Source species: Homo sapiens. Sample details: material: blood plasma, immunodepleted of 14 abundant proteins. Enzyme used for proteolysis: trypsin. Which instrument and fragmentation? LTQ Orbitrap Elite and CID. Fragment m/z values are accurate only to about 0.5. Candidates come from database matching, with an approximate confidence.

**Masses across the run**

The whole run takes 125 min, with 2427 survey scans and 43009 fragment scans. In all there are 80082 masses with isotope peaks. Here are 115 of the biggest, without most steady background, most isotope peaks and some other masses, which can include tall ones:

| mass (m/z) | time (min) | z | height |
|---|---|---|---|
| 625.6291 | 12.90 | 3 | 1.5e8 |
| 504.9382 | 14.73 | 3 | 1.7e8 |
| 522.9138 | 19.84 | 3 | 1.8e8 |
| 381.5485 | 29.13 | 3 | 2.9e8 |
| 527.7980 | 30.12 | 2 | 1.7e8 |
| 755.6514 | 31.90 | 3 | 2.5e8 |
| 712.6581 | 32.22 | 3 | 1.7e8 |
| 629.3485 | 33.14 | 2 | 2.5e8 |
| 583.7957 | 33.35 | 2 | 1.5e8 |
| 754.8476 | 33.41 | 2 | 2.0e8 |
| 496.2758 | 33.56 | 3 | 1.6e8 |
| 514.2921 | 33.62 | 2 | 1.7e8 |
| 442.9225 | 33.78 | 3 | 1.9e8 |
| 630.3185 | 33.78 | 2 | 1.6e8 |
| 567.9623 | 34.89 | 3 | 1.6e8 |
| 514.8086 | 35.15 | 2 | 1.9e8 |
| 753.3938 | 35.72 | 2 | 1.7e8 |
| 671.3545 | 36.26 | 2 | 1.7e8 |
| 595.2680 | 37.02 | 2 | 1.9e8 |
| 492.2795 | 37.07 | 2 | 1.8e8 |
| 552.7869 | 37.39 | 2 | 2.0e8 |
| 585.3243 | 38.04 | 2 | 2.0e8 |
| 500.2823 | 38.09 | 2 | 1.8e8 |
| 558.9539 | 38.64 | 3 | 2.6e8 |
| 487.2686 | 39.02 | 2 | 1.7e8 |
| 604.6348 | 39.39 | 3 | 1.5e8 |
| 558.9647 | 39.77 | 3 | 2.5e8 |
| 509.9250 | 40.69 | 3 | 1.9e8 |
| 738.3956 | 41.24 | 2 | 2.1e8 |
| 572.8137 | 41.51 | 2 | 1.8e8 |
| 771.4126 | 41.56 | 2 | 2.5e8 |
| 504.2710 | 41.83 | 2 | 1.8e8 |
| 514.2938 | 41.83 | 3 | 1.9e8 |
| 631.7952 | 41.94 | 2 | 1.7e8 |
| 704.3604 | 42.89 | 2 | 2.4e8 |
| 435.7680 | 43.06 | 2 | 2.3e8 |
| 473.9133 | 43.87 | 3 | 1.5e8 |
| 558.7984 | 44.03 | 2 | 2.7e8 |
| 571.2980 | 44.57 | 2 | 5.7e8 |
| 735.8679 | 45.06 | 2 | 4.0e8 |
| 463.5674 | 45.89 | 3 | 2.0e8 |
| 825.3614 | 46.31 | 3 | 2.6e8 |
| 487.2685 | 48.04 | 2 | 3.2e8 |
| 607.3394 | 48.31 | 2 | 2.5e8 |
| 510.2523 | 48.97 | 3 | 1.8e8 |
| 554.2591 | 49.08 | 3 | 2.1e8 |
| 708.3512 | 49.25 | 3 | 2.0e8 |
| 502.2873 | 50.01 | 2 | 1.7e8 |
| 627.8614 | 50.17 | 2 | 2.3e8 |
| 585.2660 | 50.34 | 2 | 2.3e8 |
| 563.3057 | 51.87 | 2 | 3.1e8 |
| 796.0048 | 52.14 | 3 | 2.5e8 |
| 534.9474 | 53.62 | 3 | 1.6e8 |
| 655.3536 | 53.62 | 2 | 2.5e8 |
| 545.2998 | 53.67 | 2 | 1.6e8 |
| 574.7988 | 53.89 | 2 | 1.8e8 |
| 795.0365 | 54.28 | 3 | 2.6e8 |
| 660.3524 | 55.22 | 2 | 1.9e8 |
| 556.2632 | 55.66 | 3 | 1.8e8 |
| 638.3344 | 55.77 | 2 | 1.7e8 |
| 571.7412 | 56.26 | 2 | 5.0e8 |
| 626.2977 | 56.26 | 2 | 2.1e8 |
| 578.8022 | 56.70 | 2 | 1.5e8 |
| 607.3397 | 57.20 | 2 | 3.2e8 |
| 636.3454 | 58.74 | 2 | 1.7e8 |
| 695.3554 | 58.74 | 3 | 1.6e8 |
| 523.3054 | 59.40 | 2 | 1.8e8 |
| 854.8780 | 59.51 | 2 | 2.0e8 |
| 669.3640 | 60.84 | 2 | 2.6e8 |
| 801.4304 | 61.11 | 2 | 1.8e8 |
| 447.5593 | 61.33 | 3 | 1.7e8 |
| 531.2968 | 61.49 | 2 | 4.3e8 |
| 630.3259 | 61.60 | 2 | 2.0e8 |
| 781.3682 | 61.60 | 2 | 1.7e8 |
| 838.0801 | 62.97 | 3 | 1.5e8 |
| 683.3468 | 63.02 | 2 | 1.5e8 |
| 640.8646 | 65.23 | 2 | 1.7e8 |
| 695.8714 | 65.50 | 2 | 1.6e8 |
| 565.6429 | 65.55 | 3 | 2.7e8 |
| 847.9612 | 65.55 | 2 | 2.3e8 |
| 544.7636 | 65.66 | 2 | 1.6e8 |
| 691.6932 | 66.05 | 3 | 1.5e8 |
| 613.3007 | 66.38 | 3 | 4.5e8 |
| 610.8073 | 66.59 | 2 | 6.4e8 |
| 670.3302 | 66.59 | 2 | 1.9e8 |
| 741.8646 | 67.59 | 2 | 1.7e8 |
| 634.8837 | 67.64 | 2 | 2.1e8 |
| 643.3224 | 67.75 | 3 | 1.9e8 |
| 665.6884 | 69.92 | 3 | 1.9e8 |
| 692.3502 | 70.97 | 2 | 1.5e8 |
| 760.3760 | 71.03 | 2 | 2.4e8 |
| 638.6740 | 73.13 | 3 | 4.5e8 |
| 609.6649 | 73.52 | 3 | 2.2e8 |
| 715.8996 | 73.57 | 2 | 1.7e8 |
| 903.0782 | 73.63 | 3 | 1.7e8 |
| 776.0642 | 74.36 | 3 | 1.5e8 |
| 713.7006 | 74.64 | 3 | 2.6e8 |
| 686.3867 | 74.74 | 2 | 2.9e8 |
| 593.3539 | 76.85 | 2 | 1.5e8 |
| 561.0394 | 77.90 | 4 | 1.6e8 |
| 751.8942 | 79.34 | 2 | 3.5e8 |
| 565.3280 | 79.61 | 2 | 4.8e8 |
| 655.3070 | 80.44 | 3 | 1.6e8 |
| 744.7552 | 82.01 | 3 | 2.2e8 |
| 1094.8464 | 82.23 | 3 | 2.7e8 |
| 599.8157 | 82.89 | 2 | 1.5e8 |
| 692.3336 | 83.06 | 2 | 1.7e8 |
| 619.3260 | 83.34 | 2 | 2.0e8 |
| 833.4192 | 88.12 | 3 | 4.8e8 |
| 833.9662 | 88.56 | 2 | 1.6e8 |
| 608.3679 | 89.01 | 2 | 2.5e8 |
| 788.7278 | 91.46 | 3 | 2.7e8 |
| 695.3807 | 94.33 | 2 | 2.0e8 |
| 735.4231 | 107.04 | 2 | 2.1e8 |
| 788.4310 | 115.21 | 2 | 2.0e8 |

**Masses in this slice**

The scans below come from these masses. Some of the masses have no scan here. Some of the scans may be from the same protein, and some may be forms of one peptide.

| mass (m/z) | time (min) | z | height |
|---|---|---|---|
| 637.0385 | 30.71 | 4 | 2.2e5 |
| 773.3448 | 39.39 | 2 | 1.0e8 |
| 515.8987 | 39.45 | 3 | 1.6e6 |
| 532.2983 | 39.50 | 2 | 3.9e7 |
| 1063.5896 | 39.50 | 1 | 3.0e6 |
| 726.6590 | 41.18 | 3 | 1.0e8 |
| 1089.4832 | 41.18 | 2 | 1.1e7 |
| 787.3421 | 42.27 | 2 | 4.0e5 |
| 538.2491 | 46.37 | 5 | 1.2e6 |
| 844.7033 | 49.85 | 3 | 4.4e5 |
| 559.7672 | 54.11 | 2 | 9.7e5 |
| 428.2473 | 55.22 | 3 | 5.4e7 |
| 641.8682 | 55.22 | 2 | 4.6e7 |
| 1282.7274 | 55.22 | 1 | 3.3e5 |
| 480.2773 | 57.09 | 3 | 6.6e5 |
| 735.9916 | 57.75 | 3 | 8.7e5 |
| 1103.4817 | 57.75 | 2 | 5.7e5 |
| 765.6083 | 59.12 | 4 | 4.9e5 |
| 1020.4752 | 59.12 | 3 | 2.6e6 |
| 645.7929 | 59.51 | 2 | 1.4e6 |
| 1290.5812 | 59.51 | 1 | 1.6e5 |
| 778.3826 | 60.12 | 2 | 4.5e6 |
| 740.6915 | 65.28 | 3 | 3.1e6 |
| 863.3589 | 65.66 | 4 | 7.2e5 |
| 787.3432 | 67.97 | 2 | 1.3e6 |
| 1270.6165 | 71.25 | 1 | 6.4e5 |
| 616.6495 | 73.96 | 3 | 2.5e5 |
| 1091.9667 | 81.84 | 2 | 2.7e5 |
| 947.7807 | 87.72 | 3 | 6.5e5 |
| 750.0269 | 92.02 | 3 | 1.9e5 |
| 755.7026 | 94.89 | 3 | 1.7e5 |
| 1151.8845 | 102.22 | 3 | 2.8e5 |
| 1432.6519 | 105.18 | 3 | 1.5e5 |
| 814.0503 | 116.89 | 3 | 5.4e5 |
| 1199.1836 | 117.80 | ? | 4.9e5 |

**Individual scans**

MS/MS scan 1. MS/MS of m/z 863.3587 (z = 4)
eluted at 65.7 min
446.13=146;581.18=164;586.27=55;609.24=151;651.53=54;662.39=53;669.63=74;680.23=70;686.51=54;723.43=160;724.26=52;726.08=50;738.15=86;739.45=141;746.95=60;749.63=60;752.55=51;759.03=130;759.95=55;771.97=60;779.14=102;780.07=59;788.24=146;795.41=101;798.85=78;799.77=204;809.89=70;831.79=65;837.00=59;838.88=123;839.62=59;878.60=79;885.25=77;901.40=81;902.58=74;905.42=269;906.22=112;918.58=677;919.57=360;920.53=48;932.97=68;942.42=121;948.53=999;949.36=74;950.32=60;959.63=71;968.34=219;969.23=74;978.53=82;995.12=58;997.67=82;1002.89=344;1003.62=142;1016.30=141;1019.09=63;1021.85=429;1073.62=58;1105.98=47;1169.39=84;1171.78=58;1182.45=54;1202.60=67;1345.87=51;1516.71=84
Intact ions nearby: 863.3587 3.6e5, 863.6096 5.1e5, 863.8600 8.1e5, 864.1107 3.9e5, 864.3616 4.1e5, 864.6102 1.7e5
Peak assignments: [(651.53, "y10++"), (788.24, "y13++"), (838.88, "y14++"), (918.58, "y15++"), (968.34, "y16++"), (905.42, "y23+++"), (948.53, "y24+++"), (1021.85, "y26+++"), (446.13, "b4"), (609.24, "b5"), (738.15, "b6"), (901.40, "b7"), (1516.71, "b13"), (759.03, "b13++"), (1016.30, "b26+++"), (581.18, "a5"), (723.43, "b12++ or y12++"), (779.14, "y20+++ or y13-H2O++"), (799.77, "b14-H2O++ or b14-NH3++"), (942.42, "y8-NH3 or y24-H2O+++"), (1003.62, "y17++ or b17++")]
Possible identities:
* C[+57.0215]N[-17.0265]MGYEYSERGDAVC[+57.0215]TESGWRPLPSC[+57.0215]EEK: likely, 70%

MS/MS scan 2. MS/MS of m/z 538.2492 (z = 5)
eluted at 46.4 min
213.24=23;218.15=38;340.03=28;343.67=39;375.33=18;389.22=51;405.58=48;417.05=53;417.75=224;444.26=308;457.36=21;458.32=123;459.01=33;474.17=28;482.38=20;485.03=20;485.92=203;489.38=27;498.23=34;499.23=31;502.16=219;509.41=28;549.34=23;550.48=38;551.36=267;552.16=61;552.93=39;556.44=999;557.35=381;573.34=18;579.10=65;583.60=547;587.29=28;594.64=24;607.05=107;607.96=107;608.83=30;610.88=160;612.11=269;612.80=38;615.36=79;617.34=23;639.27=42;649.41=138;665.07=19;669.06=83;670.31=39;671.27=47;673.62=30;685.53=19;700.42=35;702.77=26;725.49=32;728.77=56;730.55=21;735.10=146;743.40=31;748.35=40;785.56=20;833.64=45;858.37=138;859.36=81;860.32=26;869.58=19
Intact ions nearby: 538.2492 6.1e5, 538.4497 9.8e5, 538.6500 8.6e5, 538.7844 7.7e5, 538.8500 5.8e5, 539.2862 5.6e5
Peak assignments: [(549.34, "y4"), (485.92, "y12+++"), (785.56, "y13++"), (556.44, "y14+++"), (610.88, "y15+++"), (649.41, "y16+++"), (735.10, "y18+++"), (583.60, "b5"), (743.40, "b6"), (858.37, "b7"), (458.32, "a4"), (859.36, "b7 isotope")]
Possible identities:
* C[+39.9949]TLKPC[+57.0215]DYPDIKHGGLYHENMR: likely, 70%

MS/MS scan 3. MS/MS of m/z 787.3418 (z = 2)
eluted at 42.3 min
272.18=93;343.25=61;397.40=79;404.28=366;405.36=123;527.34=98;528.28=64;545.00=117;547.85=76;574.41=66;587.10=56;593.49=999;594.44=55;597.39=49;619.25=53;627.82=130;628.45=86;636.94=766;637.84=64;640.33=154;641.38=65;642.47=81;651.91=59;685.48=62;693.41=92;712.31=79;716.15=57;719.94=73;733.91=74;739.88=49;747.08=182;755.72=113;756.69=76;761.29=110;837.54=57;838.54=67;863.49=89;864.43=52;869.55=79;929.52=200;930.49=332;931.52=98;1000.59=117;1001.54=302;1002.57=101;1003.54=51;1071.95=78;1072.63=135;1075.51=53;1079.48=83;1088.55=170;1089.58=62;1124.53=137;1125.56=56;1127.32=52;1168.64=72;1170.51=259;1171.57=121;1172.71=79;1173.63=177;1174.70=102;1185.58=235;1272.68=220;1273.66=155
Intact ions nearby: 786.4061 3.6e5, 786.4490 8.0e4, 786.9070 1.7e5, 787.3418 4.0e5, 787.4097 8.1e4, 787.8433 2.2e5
Peak assignments: [(404.28, "y3"), (574.41, "y5"), (863.49, "y7"), (1088.55, "y9"), (545.00, "y9++"), (1185.58, "y10"), (593.49, "y10++"), (1272.68, "y11"), (636.94, "y11++"), (1000.59, "b8"), (1170.51, "b10"), (685.48, "y6-H2O"), (343.25, "y6-H2O++"), (1168.64, "y10-NH3"), (627.82, "y11-H2O++"), (693.41, "b6-H2O"), (405.36, "y3 isotope"), (864.43, "y7 isotope"), (1089.58, "y9 isotope"), (1171.57, "b10 isotope"), (1273.66, "y11 isotope")]
Possible identities:
* [+27.9949]-WSSPPQC[+57.0215]EGLPC[+57.0215]K: likely, 80%
* WS[+27.9949]SPPQC[+57.0215]EGLPC[+57.0215]K: unlikely, 10%
Same sequence; the site is what is uncertain.

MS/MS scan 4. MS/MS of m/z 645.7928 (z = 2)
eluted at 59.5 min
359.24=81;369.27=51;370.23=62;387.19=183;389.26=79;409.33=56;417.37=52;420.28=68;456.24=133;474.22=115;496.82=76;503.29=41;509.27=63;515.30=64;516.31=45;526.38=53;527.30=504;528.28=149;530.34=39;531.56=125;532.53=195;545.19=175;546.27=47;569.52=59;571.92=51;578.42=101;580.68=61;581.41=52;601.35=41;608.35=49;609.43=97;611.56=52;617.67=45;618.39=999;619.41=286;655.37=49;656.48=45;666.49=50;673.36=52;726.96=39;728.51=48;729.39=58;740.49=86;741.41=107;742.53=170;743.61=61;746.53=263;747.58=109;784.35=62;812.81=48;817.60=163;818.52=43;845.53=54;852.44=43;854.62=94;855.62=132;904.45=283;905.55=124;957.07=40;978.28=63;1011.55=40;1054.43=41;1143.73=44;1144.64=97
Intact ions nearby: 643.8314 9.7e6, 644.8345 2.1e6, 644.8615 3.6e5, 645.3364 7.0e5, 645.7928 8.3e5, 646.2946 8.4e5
Peak assignments: [(420.28, "y3"), (618.39, "y5"), (746.53, "y6"), (817.60, "y7"), (904.45, "y8"), (387.19, "b3"), (474.22, "b4"), (545.19, "b5"), (673.36, "b6"), (1144.64, "b10"), (503.29, "y4-H2O"), (601.35, "y5-NH3"), (728.51, "y6-H2O"), (729.39, "y6-NH3"), (369.27, "b3-H2O"), (456.24, "b4-H2O"), (527.30, "b5-H2O"), (655.37, "b6-H2O"), (359.24, "a3"), (528.28, "b5-H2O isotope"), (546.27, "b5 isotope"), (619.41, "y5 isotope"), (747.58, "y6 isotope"), (818.52, "y7 isotope"), (905.55, "y8 isotope")]
Possible identities:
* [+27.9949]-DGWSAQPTC[+57.0215]IK: probable, 85%

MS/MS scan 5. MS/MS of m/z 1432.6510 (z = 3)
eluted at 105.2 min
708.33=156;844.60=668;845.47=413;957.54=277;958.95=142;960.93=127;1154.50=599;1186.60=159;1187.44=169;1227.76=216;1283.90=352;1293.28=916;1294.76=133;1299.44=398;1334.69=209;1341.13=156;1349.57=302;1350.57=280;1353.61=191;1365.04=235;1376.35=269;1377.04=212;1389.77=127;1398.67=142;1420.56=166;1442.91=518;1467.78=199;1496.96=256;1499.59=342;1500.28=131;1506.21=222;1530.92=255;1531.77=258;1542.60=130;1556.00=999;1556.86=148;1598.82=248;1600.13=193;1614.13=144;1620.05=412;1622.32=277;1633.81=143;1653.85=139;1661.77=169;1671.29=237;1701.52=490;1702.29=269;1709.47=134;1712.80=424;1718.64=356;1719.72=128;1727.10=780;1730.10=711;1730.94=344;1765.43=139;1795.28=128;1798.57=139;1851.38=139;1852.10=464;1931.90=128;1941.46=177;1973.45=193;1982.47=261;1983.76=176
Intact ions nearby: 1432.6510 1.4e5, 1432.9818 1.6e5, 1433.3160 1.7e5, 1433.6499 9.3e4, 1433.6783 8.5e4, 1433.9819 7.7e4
Peak assignments: [(844.60, "y7"), (957.54, "y8"), (1187.44, "y10"), (1154.50, "y19++"), (1293.28, "y21++"), (1349.57, "y22++"), (1442.91, "y24++"), (1499.59, "y25++"), (1556.00, "y26++"), (1620.05, "y27++"), (1701.52, "y28++"), (1730.10, "y29++"), (1851.38, "y31++"), (1186.60, "b10"), (1299.44, "b11"), (1598.82, "b14"), (1727.10, "b29++"), (845.47, "y7 isotope")]
Possible identities:
* AVYTC[+57.0215]NEGYQLLGEINYREC[+57.0215]DTDGWTN[+0.9840]DIPIC[+57.0215]EVVK: likely, 75%

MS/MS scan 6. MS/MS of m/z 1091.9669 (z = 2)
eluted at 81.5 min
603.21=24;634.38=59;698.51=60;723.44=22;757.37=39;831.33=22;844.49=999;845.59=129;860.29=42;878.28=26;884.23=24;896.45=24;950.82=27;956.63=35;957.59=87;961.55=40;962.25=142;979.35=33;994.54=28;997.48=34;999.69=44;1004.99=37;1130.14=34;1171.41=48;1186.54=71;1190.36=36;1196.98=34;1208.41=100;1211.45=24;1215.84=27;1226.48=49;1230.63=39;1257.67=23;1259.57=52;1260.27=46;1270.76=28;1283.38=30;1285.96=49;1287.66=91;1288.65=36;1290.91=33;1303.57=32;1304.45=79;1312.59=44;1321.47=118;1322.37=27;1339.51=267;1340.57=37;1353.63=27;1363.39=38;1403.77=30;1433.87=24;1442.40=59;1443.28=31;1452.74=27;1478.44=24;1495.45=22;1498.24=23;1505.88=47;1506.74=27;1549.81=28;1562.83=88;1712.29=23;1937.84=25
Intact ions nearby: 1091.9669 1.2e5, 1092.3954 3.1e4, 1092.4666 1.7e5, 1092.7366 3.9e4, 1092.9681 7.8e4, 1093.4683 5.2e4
Peak assignments: [(634.38, "y5"), (844.49, "y7"), (957.59, "y8"), (1287.66, "y11"), (1505.88, "y12"), (1562.83, "y13"), (896.45, "b7"), (997.48, "b8"), (1226.48, "b10"), (1339.51, "b11"), (1937.84, "b16"), (1270.76, "y11-NH3"), (603.21, "b5-H2O"), (878.28, "b7-H2O"), (979.35, "b8-H2O"), (1208.41, "b10-H2O"), (1321.47, "b11-H2O"), (845.59, "y7 isotope"), (1288.65, "y11 isotope"), (1322.37, "b11-H2O isotope"), (1340.57, "b11 isotope"), (1506.74, "y12 isotope")]
Possible identities:
* EC[+57.0215]DTDGW[+31.9898]TNDIPIC[+57.0215]EVVK: possible, 40%

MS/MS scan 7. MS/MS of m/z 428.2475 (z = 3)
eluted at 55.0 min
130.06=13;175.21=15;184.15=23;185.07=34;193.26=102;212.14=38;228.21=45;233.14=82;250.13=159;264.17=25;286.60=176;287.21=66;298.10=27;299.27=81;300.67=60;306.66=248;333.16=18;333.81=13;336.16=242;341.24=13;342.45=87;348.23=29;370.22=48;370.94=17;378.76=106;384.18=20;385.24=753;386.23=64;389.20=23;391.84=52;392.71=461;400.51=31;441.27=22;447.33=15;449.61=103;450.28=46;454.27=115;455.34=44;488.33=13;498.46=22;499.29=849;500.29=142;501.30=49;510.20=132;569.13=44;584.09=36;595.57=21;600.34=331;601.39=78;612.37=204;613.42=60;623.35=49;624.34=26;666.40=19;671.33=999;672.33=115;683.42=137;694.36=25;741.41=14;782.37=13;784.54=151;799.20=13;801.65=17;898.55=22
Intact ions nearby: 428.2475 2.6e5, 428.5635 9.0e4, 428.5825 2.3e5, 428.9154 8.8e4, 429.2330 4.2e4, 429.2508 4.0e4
Peak assignments: [(385.24, "y3"), (193.26, "y3++"), (499.29, "y4"), (250.13, "y4++"), (612.37, "y5"), (306.66, "y5++"), (683.42, "y6"), (342.45, "y6++"), (391.84, "y7++"), (600.34, "b5"), (300.67, "b5++"), (671.33, "b6"), (336.16, "b6++"), (784.54, "b7"), (392.71, "b7++"), (898.55, "b8"), (449.61, "b8++"), (498.46, "b9++"), (287.21, "a3"), (386.23, "y3 isotope"), (500.29, "y4 isotope"), (601.39, "b5 isotope"), (613.42, "y5 isotope"), (672.33, "b6 isotope")]
Possible identities:
* KGEWVALNPLR: confident, 99%

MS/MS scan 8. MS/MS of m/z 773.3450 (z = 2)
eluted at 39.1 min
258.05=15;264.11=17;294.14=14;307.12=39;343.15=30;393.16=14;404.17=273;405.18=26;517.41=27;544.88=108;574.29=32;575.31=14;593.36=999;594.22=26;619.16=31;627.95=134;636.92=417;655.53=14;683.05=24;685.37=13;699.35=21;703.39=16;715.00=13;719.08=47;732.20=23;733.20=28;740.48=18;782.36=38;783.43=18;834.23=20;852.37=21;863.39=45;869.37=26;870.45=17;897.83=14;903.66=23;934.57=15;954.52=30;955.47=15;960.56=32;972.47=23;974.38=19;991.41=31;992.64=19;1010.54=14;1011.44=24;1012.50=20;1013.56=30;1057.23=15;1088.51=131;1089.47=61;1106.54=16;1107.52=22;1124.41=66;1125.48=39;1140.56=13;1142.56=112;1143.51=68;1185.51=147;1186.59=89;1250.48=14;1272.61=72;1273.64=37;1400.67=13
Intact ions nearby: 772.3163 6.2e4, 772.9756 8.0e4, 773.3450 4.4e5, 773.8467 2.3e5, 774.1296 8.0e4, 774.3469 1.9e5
Peak assignments: [(307.12, "y2"), (404.17, "y3"), (517.41, "y4"), (574.29, "y5"), (863.39, "y7"), (991.41, "y8"), (1088.51, "y9"), (544.88, "y9++"), (1185.51, "y10"), (593.36, "y10++"), (1272.61, "y11"), (636.92, "y11++"), (972.47, "b8"), (1142.56, "b10"), (627.95, "y11-H2O++"), (343.15, "b3-H2O"), (1011.44, "b9-H2O"), (1124.41, "b10-H2O"), (405.18, "y3 isotope"), (575.31, "y5 isotope"), (1089.47, "y9 isotope"), (1143.51, "b10 isotope"), (1186.59, "y10 isotope"), (1273.64, "y11 isotope")]
Possible identities:
* WSSPPQC[+57.0215]EGLPC[+57.0215]K: confident, 99%

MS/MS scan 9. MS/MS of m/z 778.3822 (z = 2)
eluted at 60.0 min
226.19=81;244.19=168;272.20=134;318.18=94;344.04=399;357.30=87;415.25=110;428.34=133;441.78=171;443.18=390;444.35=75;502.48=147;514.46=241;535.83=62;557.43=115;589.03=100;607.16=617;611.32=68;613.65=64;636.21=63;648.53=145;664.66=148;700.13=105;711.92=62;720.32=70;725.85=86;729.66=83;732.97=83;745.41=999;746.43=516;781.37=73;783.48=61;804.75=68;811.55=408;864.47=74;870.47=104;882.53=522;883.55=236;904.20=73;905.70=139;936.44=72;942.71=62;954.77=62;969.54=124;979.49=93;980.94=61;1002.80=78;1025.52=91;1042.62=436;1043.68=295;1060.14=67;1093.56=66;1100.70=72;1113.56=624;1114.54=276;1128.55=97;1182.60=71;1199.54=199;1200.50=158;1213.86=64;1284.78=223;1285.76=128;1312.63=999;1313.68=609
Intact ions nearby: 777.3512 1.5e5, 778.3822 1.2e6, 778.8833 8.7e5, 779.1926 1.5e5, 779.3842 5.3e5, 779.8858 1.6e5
Peak assignments: [(244.19, "y2"), (357.30, "y3"), (428.34, "y4"), (648.53, "y6"), (745.41, "y7"), (882.53, "y8"), (441.78, "y8++"), (1042.62, "y9"), (1113.56, "y10"), (557.43, "y10++"), (607.16, "y11++"), (664.66, "y12++"), (344.04, "b3"), (443.18, "b4"), (514.46, "b5"), (811.55, "b7"), (1128.55, "b10"), (1199.54, "b11"), (1312.63, "b12"), (226.19, "y2-H2O"), (864.47, "y8-H2O"), (1025.52, "y9-NH3"), (711.92, "y13-H2O++"), (415.25, "a4"), (783.48, "a7"), (444.35, "b4 isotope"), (746.43, "y7 isotope"), (883.55, "y8 isotope"), (1043.68, "y9 isotope"), (1114.54, "y10 isotope"), (1200.50, "b11 isotope"), (1313.68, "b12 isotope")]
Possible identities:
* [+27.9949]-SIDVAC[+57.0215]HPGYALPK: probable, 85%

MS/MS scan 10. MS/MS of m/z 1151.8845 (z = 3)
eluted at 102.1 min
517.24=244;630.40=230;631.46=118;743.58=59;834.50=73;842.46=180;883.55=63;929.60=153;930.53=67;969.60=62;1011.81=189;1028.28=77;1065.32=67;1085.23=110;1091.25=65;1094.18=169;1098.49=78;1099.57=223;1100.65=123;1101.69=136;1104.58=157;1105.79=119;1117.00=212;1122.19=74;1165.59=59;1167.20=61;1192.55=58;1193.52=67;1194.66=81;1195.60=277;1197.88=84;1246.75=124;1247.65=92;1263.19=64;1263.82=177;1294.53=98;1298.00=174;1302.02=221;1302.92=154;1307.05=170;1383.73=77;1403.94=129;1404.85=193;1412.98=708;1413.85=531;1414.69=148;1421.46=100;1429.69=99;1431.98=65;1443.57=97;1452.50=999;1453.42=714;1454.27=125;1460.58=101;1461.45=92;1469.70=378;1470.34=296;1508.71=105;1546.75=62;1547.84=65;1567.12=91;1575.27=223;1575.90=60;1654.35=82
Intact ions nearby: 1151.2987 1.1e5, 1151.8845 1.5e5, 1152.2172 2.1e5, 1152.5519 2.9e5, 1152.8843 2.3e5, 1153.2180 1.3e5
Peak assignments: [(517.24, "y4"), (630.40, "y5"), (842.46, "y7"), (929.60, "y8"), (1099.57, "y10"), (1246.75, "y11"), (1383.73, "y12"), (1546.75, "y13"), (1117.00, "y19++"), (1302.02, "y23++"), (1452.50, "y26++"), (1165.59, "b10"), (1104.58, "b19++"), (1263.19, "b22++"), (1307.05, "b23++"), (1412.98, "b25++"), (1654.35, "b29++"), (1508.71, "b27-H2O++"), (1194.66, "y21++ or a11"), (1403.94, "y25++ or b25-H2O++"), (631.46, "y5 isotope"), (930.53, "y8 isotope"), (1100.65, "y10 isotope"), (1247.65, "y11 isotope"), (1547.84, "y13 isotope")]
Possible identities:
* [+27.9949]-FSC[+57.0215]KPGFTIVGPNSVQC[+57.0215]YHFGLSPDLPIC[+57.0215]K: likely, 65%
* FS[+27.9949]C[+57.0215]KPGFTIVGPNSVQC[+57.0215]YHFGLSPDLPIC[+57.0215]K: unlikely, 20%
Same sequence; the site is what is uncertain.

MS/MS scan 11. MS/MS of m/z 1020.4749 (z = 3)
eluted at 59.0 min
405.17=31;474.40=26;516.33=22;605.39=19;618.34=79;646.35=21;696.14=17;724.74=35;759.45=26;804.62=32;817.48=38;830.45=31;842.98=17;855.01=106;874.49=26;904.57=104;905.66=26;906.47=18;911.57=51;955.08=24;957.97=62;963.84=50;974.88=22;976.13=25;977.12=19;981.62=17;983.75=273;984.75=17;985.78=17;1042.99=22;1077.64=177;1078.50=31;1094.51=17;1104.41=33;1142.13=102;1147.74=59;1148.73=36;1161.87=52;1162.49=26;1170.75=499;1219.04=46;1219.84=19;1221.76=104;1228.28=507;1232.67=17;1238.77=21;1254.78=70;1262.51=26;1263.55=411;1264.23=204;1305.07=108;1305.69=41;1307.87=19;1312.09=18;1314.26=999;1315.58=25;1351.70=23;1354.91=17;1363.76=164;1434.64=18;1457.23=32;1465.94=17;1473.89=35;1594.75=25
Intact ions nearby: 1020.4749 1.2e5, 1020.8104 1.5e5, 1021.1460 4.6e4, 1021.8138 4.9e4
Relative to scan 4, the neutral mass is about 1768.83 Da heavier. The peaks in common include scan 4's y5, y7 and y8.
Peak assignments: [(618.34, "y5"), (817.48, "y7"), (904.57, "y8"), (1147.74, "y10"), (1262.51, "y11"), (804.62, "y14++"), (855.01, "y15++"), (911.57, "y16++"), (955.08, "y17++"), (983.75, "y18++"), (1077.64, "y20++"), (1142.13, "y21++"), (1170.75, "y22++"), (1228.28, "y23++"), (1263.55, "y24++"), (1314.26, "y25++"), (1363.76, "y26++"), (1473.89, "y28++"), (605.39, "b6"), (1238.77, "b13"), (1351.70, "b14"), (1221.76, "b24++"), (1457.23, "b28++"), (1254.78, "y24-H2O++"), (1305.07, "y25-H2O++"), (516.33, "b5-H2O"), (759.45, "b8-H2O"), (1594.75, "b16-H2O"), (905.66, "y8 isotope"), (1148.73, "y10 isotope")]
Possible identities:
* LGYVTADGETSGSITC[+57.0215]GKDGWSAQPTC[+57.0215]IK: confident, 99%

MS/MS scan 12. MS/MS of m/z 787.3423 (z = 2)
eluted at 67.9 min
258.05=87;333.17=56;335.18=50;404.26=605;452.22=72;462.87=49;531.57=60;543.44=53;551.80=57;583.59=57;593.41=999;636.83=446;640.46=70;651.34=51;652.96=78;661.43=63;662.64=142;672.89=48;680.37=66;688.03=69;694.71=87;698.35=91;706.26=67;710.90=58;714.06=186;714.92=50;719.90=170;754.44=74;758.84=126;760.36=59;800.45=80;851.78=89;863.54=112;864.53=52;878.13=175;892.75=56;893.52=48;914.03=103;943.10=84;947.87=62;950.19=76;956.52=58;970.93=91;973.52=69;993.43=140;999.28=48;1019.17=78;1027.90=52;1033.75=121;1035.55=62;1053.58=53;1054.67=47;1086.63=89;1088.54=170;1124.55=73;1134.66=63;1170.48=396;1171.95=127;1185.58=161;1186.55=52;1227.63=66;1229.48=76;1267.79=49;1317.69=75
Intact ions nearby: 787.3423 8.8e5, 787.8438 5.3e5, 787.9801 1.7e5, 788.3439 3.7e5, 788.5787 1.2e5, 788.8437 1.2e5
Relative to scan 8, the neutral mass is about 27.99 Da heavier. Recurring here: that scan's y3, y7, y9, y10, y10++ and y11++. Shifted by that mass: scan 8's b10 to 1170.48.
Peak assignments: [(404.26, "y3"), (863.54, "y7"), (1088.54, "y9"), (1185.58, "y10"), (593.41, "y10++"), (636.83, "y11++"), (680.37, "y12++"), (1170.48, "b10"), (973.52, "y8-H2O"), (864.53, "y7 isotope"), (1186.55, "y10 isotope")]
Possible identities:
* [+27.9949]-WSSPPQC[+57.0215]EGLPC[+57.0215]K: probable, 85%

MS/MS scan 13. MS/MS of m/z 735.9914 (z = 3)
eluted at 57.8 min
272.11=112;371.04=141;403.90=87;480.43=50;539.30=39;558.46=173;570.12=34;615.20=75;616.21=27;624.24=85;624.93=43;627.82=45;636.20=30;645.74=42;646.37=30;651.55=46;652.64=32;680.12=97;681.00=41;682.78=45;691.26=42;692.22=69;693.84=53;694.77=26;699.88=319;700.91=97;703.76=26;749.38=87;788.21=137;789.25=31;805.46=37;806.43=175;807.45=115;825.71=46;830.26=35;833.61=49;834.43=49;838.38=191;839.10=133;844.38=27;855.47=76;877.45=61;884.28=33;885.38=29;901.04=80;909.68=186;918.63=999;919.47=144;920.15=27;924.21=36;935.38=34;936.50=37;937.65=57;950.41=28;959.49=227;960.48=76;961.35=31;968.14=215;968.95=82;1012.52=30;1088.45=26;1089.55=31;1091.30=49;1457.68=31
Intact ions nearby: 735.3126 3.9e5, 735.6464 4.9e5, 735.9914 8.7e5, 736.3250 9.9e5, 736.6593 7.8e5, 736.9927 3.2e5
Peak assignments: [(749.38, "y6"), (959.49, "y8"), (480.43, "y8++"), (558.46, "y9++"), (651.55, "y10++"), (680.12, "y11++"), (788.21, "y13++"), (838.38, "y14++"), (918.63, "y15++"), (968.14, "y16++"), (272.11, "b3"), (371.04, "b4"), (1091.30, "b10"), (624.24, "b11++"), (1457.68, "b13"), (844.38, "y7-H2O"), (909.68, "y15-H2O++"), (960.48, "y8 isotope")]
Possible identities:
* [+27.9949]-GDAVC[+57.0215]TESGWRPLPSC[+57.0215]EEK: probable, 85%

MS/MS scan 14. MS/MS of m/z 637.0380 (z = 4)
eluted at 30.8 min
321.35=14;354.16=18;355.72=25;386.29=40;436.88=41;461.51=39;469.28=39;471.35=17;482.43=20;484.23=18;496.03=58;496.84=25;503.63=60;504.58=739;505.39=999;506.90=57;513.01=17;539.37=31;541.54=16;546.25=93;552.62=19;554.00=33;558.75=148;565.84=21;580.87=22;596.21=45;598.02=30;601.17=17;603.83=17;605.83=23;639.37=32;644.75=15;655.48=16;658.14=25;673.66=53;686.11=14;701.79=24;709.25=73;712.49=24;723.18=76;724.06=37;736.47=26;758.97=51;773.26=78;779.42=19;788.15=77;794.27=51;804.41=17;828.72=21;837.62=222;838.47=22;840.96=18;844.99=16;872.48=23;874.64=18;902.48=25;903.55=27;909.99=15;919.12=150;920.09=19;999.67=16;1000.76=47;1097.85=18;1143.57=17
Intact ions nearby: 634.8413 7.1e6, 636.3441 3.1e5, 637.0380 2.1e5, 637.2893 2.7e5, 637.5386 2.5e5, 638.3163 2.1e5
Peak assignments: [(386.29, "y3"), (546.25, "y4"), (709.25, "y5"), (872.48, "y6"), (773.26, "b6"), (565.84, "b9++"), (837.62, "b14++"), (558.75, "b14+++"), (919.12, "b15++")]
Possible identities:
* [+27.9949]-EKTKEEYGHSEVVEYYC[+57.0215]NPR: possible, 45%
* EKTK[+27.9949]EEYGHSEVVEYYC[+57.0215]NPR: unlikely, 5%
* EK[+27.9949]TKEEYGHSEVVEYYC[+57.0215]NPR: unlikely, 5%
Same sequence; the site is what is uncertain.

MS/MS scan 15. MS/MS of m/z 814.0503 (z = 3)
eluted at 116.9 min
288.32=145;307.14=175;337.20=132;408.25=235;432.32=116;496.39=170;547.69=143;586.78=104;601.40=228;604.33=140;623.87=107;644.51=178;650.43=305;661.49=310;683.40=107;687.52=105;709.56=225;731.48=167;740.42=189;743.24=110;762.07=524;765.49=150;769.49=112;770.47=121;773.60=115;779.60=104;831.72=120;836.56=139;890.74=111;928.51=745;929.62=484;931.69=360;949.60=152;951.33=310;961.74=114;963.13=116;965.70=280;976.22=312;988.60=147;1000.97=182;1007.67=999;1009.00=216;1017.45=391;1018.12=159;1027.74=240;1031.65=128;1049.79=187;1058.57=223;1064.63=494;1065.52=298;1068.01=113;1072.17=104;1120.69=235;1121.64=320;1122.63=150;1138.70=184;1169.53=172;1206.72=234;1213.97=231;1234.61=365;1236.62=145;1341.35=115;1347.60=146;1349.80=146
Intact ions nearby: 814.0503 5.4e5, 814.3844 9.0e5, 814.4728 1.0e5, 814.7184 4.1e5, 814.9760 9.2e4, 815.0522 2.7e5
Peak assignments: [(307.14, "y2"), (408.25, "y3"), (650.43, "y5"), (779.60, "y6"), (836.56, "y7"), (1206.72, "y10"), (1007.67, "y16++"), (1121.64, "b9"), (1234.61, "b10"), (831.72, "b14++"), (1017.45, "b17++"), (1058.57, "b18-H2O++"), (1138.70, "b19-H2O++"), (1122.63, "b9 isotope")]
Possible identities:
* [+27.9949]-VSVLC[+57.0215]QENYLIQEGEEITC[+57.0215]K: likely, 70%
* VS[+27.9949]VLC[+57.0215]QENYLIQEGEEITC[+57.0215]K: unlikely, 5%
Same sequence; the site is what is uncertain.

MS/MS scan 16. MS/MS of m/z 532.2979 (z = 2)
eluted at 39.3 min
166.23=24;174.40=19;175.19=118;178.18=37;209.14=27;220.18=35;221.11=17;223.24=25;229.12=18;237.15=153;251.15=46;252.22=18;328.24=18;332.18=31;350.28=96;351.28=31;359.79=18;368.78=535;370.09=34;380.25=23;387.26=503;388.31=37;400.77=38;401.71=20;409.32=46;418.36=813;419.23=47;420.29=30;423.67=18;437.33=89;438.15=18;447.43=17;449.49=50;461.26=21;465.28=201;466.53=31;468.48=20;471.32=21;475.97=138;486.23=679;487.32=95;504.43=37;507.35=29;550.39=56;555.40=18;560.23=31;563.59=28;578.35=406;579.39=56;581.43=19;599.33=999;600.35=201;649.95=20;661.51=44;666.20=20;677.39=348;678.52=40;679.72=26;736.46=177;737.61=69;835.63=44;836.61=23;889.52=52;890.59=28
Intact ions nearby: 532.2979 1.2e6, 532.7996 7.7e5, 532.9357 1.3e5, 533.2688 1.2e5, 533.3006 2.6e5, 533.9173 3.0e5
Peak assignments: [(175.19, "y1"), (387.26, "y3"), (486.23, "y4"), (599.33, "y5"), (736.46, "y6"), (368.78, "y6++"), (835.63, "y7"), (418.36, "y7++"), (475.97, "y8++"), (229.12, "b2"), (328.24, "b3"), (465.28, "b4"), (578.35, "b5"), (677.39, "b6"), (889.52, "b8"), (437.33, "a4"), (550.39, "a5"), (388.31, "y3 isotope"), (487.32, "y4 isotope"), (579.39, "b5 isotope"), (600.35, "y5 isotope"), (678.52, "b6 isotope"), (737.61, "y6 isotope"), (836.61, "y7 isotope"), (890.59, "b8 isotope")]
Possible identities:
* IDVHLVPDR: confident, 99%

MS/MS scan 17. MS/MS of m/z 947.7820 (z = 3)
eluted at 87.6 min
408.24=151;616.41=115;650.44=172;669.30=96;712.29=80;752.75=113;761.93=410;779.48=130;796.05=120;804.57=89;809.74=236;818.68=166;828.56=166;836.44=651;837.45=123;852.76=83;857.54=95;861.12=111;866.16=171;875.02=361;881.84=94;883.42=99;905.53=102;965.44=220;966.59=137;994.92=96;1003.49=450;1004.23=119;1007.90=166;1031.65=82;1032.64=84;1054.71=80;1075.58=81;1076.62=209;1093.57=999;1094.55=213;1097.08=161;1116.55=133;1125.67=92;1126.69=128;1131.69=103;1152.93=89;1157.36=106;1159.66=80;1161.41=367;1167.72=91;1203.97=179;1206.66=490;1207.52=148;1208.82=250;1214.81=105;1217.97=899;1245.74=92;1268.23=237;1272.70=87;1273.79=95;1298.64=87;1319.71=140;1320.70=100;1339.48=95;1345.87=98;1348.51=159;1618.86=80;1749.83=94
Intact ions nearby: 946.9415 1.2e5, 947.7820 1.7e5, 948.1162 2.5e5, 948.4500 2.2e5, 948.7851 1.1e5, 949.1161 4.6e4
Peak assignments: [(408.24, "y3"), (650.44, "y5"), (779.48, "y6"), (836.44, "y7"), (965.44, "y8"), (1093.57, "y9"), (1206.66, "y10"), (1319.71, "y11"), (1007.90, "y16++"), (1157.36, "y19++"), (616.41, "b6"), (828.56, "b8"), (1116.55, "b10"), (1245.74, "b11"), (761.93, "b13++"), (818.68, "b14++"), (875.02, "b15++"), (1003.49, "b17++"), (1161.41, "b20++"), (1217.97, "b21++"), (1268.23, "b22++"), (1348.51, "b23++"), (1075.58, "y9-H2O"), (1618.86, "b14-NH3"), (866.16, "b15-H2O++"), (1208.82, "b21-H2O++"), (837.45, "y7 isotope"), (966.59, "y8 isotope"), (1094.55, "y9 isotope"), (1207.52, "y10 isotope"), (1320.70, "y11 isotope")]
Possible identities:
* DGEKVSVLC[+57.0215]QENYLIQEGEEITC[+57.0215]K: confident, 99%

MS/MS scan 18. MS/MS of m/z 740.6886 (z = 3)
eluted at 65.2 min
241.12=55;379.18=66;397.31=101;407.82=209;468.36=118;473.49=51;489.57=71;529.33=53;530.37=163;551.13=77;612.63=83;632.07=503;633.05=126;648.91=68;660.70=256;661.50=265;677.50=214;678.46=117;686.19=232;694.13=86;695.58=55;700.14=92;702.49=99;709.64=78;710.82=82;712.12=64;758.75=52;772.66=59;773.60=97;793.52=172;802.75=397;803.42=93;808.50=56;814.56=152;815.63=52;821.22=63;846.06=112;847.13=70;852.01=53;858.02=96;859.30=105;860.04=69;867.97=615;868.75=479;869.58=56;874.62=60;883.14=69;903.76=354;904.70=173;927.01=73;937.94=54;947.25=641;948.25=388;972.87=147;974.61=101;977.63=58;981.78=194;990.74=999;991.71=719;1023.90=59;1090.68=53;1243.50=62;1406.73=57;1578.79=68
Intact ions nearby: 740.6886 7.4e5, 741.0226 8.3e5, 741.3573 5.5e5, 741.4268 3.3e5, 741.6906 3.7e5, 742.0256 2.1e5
Peak assignments: [(473.49, "y4"), (530.37, "y5"), (677.50, "y6"), (814.56, "y7"), (407.82, "y7++"), (977.63, "y8"), (489.57, "y8++"), (632.07, "y10++"), (802.75, "y13++"), (867.97, "y14++"), (903.76, "y15++"), (947.25, "y16++"), (990.74, "y17++"), (694.13, "y18+++"), (241.12, "b2"), (1243.50, "b11"), (1406.73, "b12"), (772.66, "b13++"), (846.06, "b14++"), (874.62, "b15++"), (1023.90, "b18++"), (793.52, "y13-H2O++"), (981.78, "y17-H2O++"), (397.31, "b4-H2O"), (468.36, "b5-H2O"), (859.30, "y14-H2O++ or y14-NH3++"), (678.46, "y6 isotope"), (815.63, "y7 isotope")]
Possible identities:
* [+27.9949]-IVSSAMEPDREYHFGQAVR: likely, 80%

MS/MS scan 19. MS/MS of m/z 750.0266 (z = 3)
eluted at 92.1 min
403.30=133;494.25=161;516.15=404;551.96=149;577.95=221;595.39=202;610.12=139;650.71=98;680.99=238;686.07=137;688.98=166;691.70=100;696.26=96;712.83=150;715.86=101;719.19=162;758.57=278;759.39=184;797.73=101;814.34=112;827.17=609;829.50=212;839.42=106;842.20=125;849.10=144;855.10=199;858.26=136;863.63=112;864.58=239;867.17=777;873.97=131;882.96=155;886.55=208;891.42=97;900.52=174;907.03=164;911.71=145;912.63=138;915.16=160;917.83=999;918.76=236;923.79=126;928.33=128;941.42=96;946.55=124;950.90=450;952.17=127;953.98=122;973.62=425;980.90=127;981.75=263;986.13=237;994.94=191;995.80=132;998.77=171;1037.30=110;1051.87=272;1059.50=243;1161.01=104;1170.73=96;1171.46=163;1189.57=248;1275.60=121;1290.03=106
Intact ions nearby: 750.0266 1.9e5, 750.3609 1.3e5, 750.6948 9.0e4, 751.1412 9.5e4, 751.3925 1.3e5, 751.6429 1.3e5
Peak assignments: [(494.25, "y4"), (595.39, "y5"), (758.57, "y6"), (886.55, "y7"), (973.62, "y8"), (551.96, "y9++"), (1189.57, "y10"), (867.17, "y15++"), (923.79, "y16++"), (980.90, "y17++"), (403.30, "b4"), (516.15, "b5"), (946.55, "b9"), (1059.50, "b10"), (1275.60, "b12"), (827.17, "b15++"), (994.94, "b18++"), (986.13, "b18-H2O++"), (950.90, "b17-H2O++ or b17-NH3++")]
Possible identities:
* SSIDIEN[-17.0265]GFISESQYTYALK: likely, 65%

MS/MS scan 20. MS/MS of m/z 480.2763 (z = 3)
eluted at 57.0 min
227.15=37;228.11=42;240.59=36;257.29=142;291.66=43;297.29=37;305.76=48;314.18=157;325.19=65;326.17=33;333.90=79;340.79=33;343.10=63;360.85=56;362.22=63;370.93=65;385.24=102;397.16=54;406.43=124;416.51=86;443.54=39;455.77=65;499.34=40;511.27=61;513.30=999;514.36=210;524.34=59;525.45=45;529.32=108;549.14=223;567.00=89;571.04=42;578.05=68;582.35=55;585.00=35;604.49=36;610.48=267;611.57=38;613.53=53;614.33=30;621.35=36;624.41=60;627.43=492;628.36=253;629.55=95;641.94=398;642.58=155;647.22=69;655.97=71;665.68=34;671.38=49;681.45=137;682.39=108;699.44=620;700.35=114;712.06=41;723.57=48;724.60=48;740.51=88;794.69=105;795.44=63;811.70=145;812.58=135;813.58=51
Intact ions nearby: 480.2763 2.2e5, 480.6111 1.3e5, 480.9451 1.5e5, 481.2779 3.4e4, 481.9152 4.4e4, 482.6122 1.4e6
Peak assignments: [(416.51, "y3"), (513.30, "y4"), (257.29, "y4++"), (627.43, "y5"), (740.51, "y6"), (370.93, "y6++"), (811.70, "y7"), (406.43, "y7++"), (549.14, "y9++"), (613.53, "y10++"), (641.94, "y11++"), (529.32, "b4"), (699.44, "b6"), (610.48, "y5-NH3"), (325.19, "b3-H2O"), (511.27, "b4-H2O"), (681.45, "b6-H2O"), (514.36, "y4 isotope"), (611.57, "y5-NH3 isotope"), (700.35, "b6 isotope")]
Possible identities:
* [+27.9949]-KGEWVALNPLRK: probable, 90%

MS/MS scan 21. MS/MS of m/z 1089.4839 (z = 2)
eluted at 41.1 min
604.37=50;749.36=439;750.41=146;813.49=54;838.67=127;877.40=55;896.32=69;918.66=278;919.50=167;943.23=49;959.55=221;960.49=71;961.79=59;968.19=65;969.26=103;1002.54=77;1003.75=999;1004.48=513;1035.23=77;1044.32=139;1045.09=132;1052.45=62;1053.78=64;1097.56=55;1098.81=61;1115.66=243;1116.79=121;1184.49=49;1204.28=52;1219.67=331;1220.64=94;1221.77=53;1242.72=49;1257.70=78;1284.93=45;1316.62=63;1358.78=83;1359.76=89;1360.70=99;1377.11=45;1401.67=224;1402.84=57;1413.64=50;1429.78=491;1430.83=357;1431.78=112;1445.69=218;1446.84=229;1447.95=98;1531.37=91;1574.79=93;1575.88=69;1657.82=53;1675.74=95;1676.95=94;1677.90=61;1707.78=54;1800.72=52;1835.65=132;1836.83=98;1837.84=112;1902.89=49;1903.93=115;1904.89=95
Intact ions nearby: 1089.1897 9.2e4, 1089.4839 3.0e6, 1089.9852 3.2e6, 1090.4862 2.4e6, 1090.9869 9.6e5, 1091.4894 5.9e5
Compared with scan 13, the neutral mass is about 28.00 Da lighter. Shared peaks include scan 13's y6, y8, y14++, y15++ and y16++. Shifted by that mass: scan 13's b13 to 1429.78.
Peak assignments: [(749.36, "y6"), (959.55, "y8"), (1115.66, "y9"), (1358.78, "y11"), (1445.69, "y12"), (1574.79, "y13"), (1675.74, "y14"), (838.67, "y14++"), (918.66, "y15++"), (968.19, "y16++"), (1003.75, "y17++"), (604.37, "b6"), (877.40, "b9"), (1219.67, "b11"), (1316.62, "b12"), (1429.78, "b13"), (1902.89, "b17"), (1097.56, "y9-H2O"), (1657.82, "y14-H2O"), (750.41, "y6 isotope"), (960.49, "y8 isotope"), (1116.79, "y9 isotope"), (1220.64, "b11 isotope"), (1359.76, "y11 isotope"), (1430.83, "b13 isotope"), (1446.84, "y12 isotope"), (1575.88, "y13 isotope")]
Possible identities:
* GDAVC[+57.0215]TESGWRPLPSC[+57.0215]EEK: confident, 99%

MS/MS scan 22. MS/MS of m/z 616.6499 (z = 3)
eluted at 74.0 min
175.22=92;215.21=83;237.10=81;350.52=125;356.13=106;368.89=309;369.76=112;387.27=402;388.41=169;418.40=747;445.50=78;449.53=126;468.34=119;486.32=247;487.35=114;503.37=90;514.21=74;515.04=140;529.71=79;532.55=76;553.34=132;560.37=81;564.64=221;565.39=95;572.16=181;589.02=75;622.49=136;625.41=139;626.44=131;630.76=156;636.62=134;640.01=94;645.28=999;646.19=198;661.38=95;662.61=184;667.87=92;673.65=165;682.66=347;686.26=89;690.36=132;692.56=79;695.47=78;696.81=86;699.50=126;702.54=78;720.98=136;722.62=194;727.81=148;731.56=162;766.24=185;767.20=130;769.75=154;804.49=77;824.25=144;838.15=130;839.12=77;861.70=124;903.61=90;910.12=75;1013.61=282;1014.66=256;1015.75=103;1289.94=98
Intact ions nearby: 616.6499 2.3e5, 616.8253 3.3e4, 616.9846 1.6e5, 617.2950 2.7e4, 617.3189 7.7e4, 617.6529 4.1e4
Against scan 16, the neutral mass is about 784.35 Da heavier. Recurring here: that scan's y1, y3, y4, y6++ and y7++. Shifted by that mass: scan 16's b2 to 1013.61 (b8 here).
Peak assignments: [(175.22, "y1"), (387.27, "y3"), (486.32, "y4"), (368.89, "y6++"), (418.40, "y7++"), (532.55, "y9++"), (645.28, "y11++"), (766.24, "y13++"), (564.64, "y14+++"), (560.37, "b4"), (1013.61, "b8"), (625.41, "b10++"), (731.56, "b12++"), (692.56, "y12-H2O++"), (722.62, "b12-H2O++"), (468.34, "y4-H2O or y12+++")]
Possible identities:
* [+27.9949]-EC[+57.0215]ELPKIDVHLVPDR: probable, 85%

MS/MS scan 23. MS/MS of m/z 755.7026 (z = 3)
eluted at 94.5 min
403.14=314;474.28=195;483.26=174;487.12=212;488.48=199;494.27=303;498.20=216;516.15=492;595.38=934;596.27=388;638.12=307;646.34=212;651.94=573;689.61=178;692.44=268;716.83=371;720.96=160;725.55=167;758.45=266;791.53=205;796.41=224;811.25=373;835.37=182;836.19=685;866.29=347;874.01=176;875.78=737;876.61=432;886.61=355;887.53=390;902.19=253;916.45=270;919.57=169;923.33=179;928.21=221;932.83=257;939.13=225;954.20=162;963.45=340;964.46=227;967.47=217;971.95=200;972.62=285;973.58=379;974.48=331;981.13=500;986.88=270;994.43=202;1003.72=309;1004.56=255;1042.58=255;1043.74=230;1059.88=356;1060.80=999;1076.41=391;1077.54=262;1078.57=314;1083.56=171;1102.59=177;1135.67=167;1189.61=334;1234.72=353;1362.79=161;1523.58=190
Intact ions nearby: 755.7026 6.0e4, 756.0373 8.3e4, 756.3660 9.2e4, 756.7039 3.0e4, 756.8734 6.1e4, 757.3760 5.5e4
Peak assignments: [(494.27, "y4"), (595.38, "y5"), (758.45, "y6"), (973.58, "y8"), (1102.59, "y9"), (1189.61, "y10"), (651.94, "y11++"), (725.55, "y12++"), (811.25, "y14++"), (875.78, "y15++"), (403.14, "b4"), (516.15, "b5"), (963.45, "b9"), (1076.41, "b10"), (836.19, "b15++"), (1003.72, "b18++"), (1059.88, "b19++"), (498.20, "b5-H2O"), (638.12, "b12-H2O++"), (994.43, "b18-H2O++"), (886.61, "y7 or b16++"), (596.27, "y5 isotope"), (964.46, "b9 isotope"), (1077.54, "b10 isotope")]
Possible identities:
* SSIDIENGFISESQYTYALK: confident, 99%

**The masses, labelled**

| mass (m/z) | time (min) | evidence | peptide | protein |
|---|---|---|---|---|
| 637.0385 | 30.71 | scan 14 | [+27.9949]-EKTKEEYGHSEVVEYYC[+57.0215]NPR (only a guess) | CFH, if the peptide is right |
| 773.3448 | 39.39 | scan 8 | WSSPPQC[+57.0215]EGLPC[+57.0215]K | CFH |
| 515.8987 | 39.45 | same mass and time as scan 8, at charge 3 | WSSPPQC[+57.0215]EGLPC[+57.0215]K | CFH |
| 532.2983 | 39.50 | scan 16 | IDVHLVPDR | CFH |
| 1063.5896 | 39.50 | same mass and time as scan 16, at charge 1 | IDVHLVPDR | CFH |
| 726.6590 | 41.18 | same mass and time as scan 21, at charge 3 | GDAVC[+57.0215]TESGWRPLPSC[+57.0215]EEK | CFH |
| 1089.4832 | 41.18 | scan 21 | GDAVC[+57.0215]TESGWRPLPSC[+57.0215]EEK | CFH |
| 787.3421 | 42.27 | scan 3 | [+27.9949]-WSSPPQC[+57.0215]EGLPC[+57.0215]K (site uncertain) | CFH |
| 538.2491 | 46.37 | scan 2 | C[+39.9949]TLKPC[+57.0215]DYPDIKHGGLYHENMR (uncertain) | CFH, if the peptide is right |
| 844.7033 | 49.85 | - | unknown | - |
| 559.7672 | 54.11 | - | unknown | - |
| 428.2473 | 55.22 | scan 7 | KGEWVALNPLR | CFH |
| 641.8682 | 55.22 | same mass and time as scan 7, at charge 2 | KGEWVALNPLR | CFH |
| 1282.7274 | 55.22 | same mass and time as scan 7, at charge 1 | KGEWVALNPLR | CFH |
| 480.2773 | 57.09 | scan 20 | [+27.9949]-KGEWVALNPLRK | CFH |
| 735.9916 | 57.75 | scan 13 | [+27.9949]-GDAVC[+57.0215]TESGWRPLPSC[+57.0215]EEK | CFH |
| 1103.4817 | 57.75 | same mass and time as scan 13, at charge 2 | [+27.9949]-GDAVC[+57.0215]TESGWRPLPSC[+57.0215]EEK | CFH |
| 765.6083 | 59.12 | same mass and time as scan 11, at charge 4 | LGYVTADGETSGSITC[+57.0215]GKDGWSAQPTC[+57.0215]IK | CFH |
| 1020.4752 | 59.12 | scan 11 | LGYVTADGETSGSITC[+57.0215]GKDGWSAQPTC[+57.0215]IK | CFH |
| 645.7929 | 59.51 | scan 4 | [+27.9949]-DGWSAQPTC[+57.0215]IK | CFH |
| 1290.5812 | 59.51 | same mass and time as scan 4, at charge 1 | [+27.9949]-DGWSAQPTC[+57.0215]IK | CFH |
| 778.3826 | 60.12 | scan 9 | [+27.9949]-SIDVAC[+57.0215]HPGYALPK | CFH |
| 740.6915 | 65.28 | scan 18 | [+27.9949]-IVSSAMEPDREYHFGQAVR (uncertain) | CFH, if the peptide is right |
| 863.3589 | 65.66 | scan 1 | C[+57.0215]N[-17.0265]MGYEYSERGDAVC[+57.0215]TESGWRPLPSC[+57.0215]EEK (uncertain) | CFH, if the peptide is right |
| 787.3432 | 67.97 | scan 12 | [+27.9949]-WSSPPQC[+57.0215]EGLPC[+57.0215]K | CFH |
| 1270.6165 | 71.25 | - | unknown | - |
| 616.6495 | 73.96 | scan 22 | [+27.9949]-EC[+57.0215]ELPKIDVHLVPDR | CFH |
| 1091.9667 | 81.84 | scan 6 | EC[+57.0215]DTDGW[+31.9898]TNDIPIC[+57.0215]EVVK (only a guess) | CFH, if the peptide is right |
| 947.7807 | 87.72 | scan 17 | DGEKVSVLC[+57.0215]QENYLIQEGEEITC[+57.0215]K | CFH |
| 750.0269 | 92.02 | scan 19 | SSIDIEN[-17.0265]GFISESQYTYALK (uncertain) | CFH, if the peptide is right |
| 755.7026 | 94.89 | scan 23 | SSIDIENGFISESQYTYALK | CFH |
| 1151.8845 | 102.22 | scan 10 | [+27.9949]-FSC[+57.0215]KPGFTIVGPNSVQC[+57.0215]YHFGLSPDLPIC[+57.0215]K (site uncertain) | CFH |
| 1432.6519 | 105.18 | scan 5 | AVYTC[+57.0215]NEGYQLLGEINYREC[+57.0215]DTDGWTN[+0.9840]DIPIC[+57.0215]EVVK (uncertain) | CFH, if the peptide is right |
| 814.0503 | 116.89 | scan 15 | [+27.9949]-VSVLC[+57.0215]QENYLIQEGEEITC[+57.0215]K (uncertain) | CFH, if the peptide is right |
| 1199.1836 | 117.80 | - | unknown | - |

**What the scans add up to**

- Scans 3, 4, 7, 8, 9, 10, 11, 12, 13, 16, 17, 20, 21, 22 and 23: 12 peptides of Complement factor H (CFH, P08603). These scans cover residues 68-79, 247-265, 411-424, 451-470, 479-507, 568-582, 595-624, 831-854 and 920-932 of its 1231 residues. Scans 1, 2, 5, 6, 14, 15, 18 and 19 may belong here too.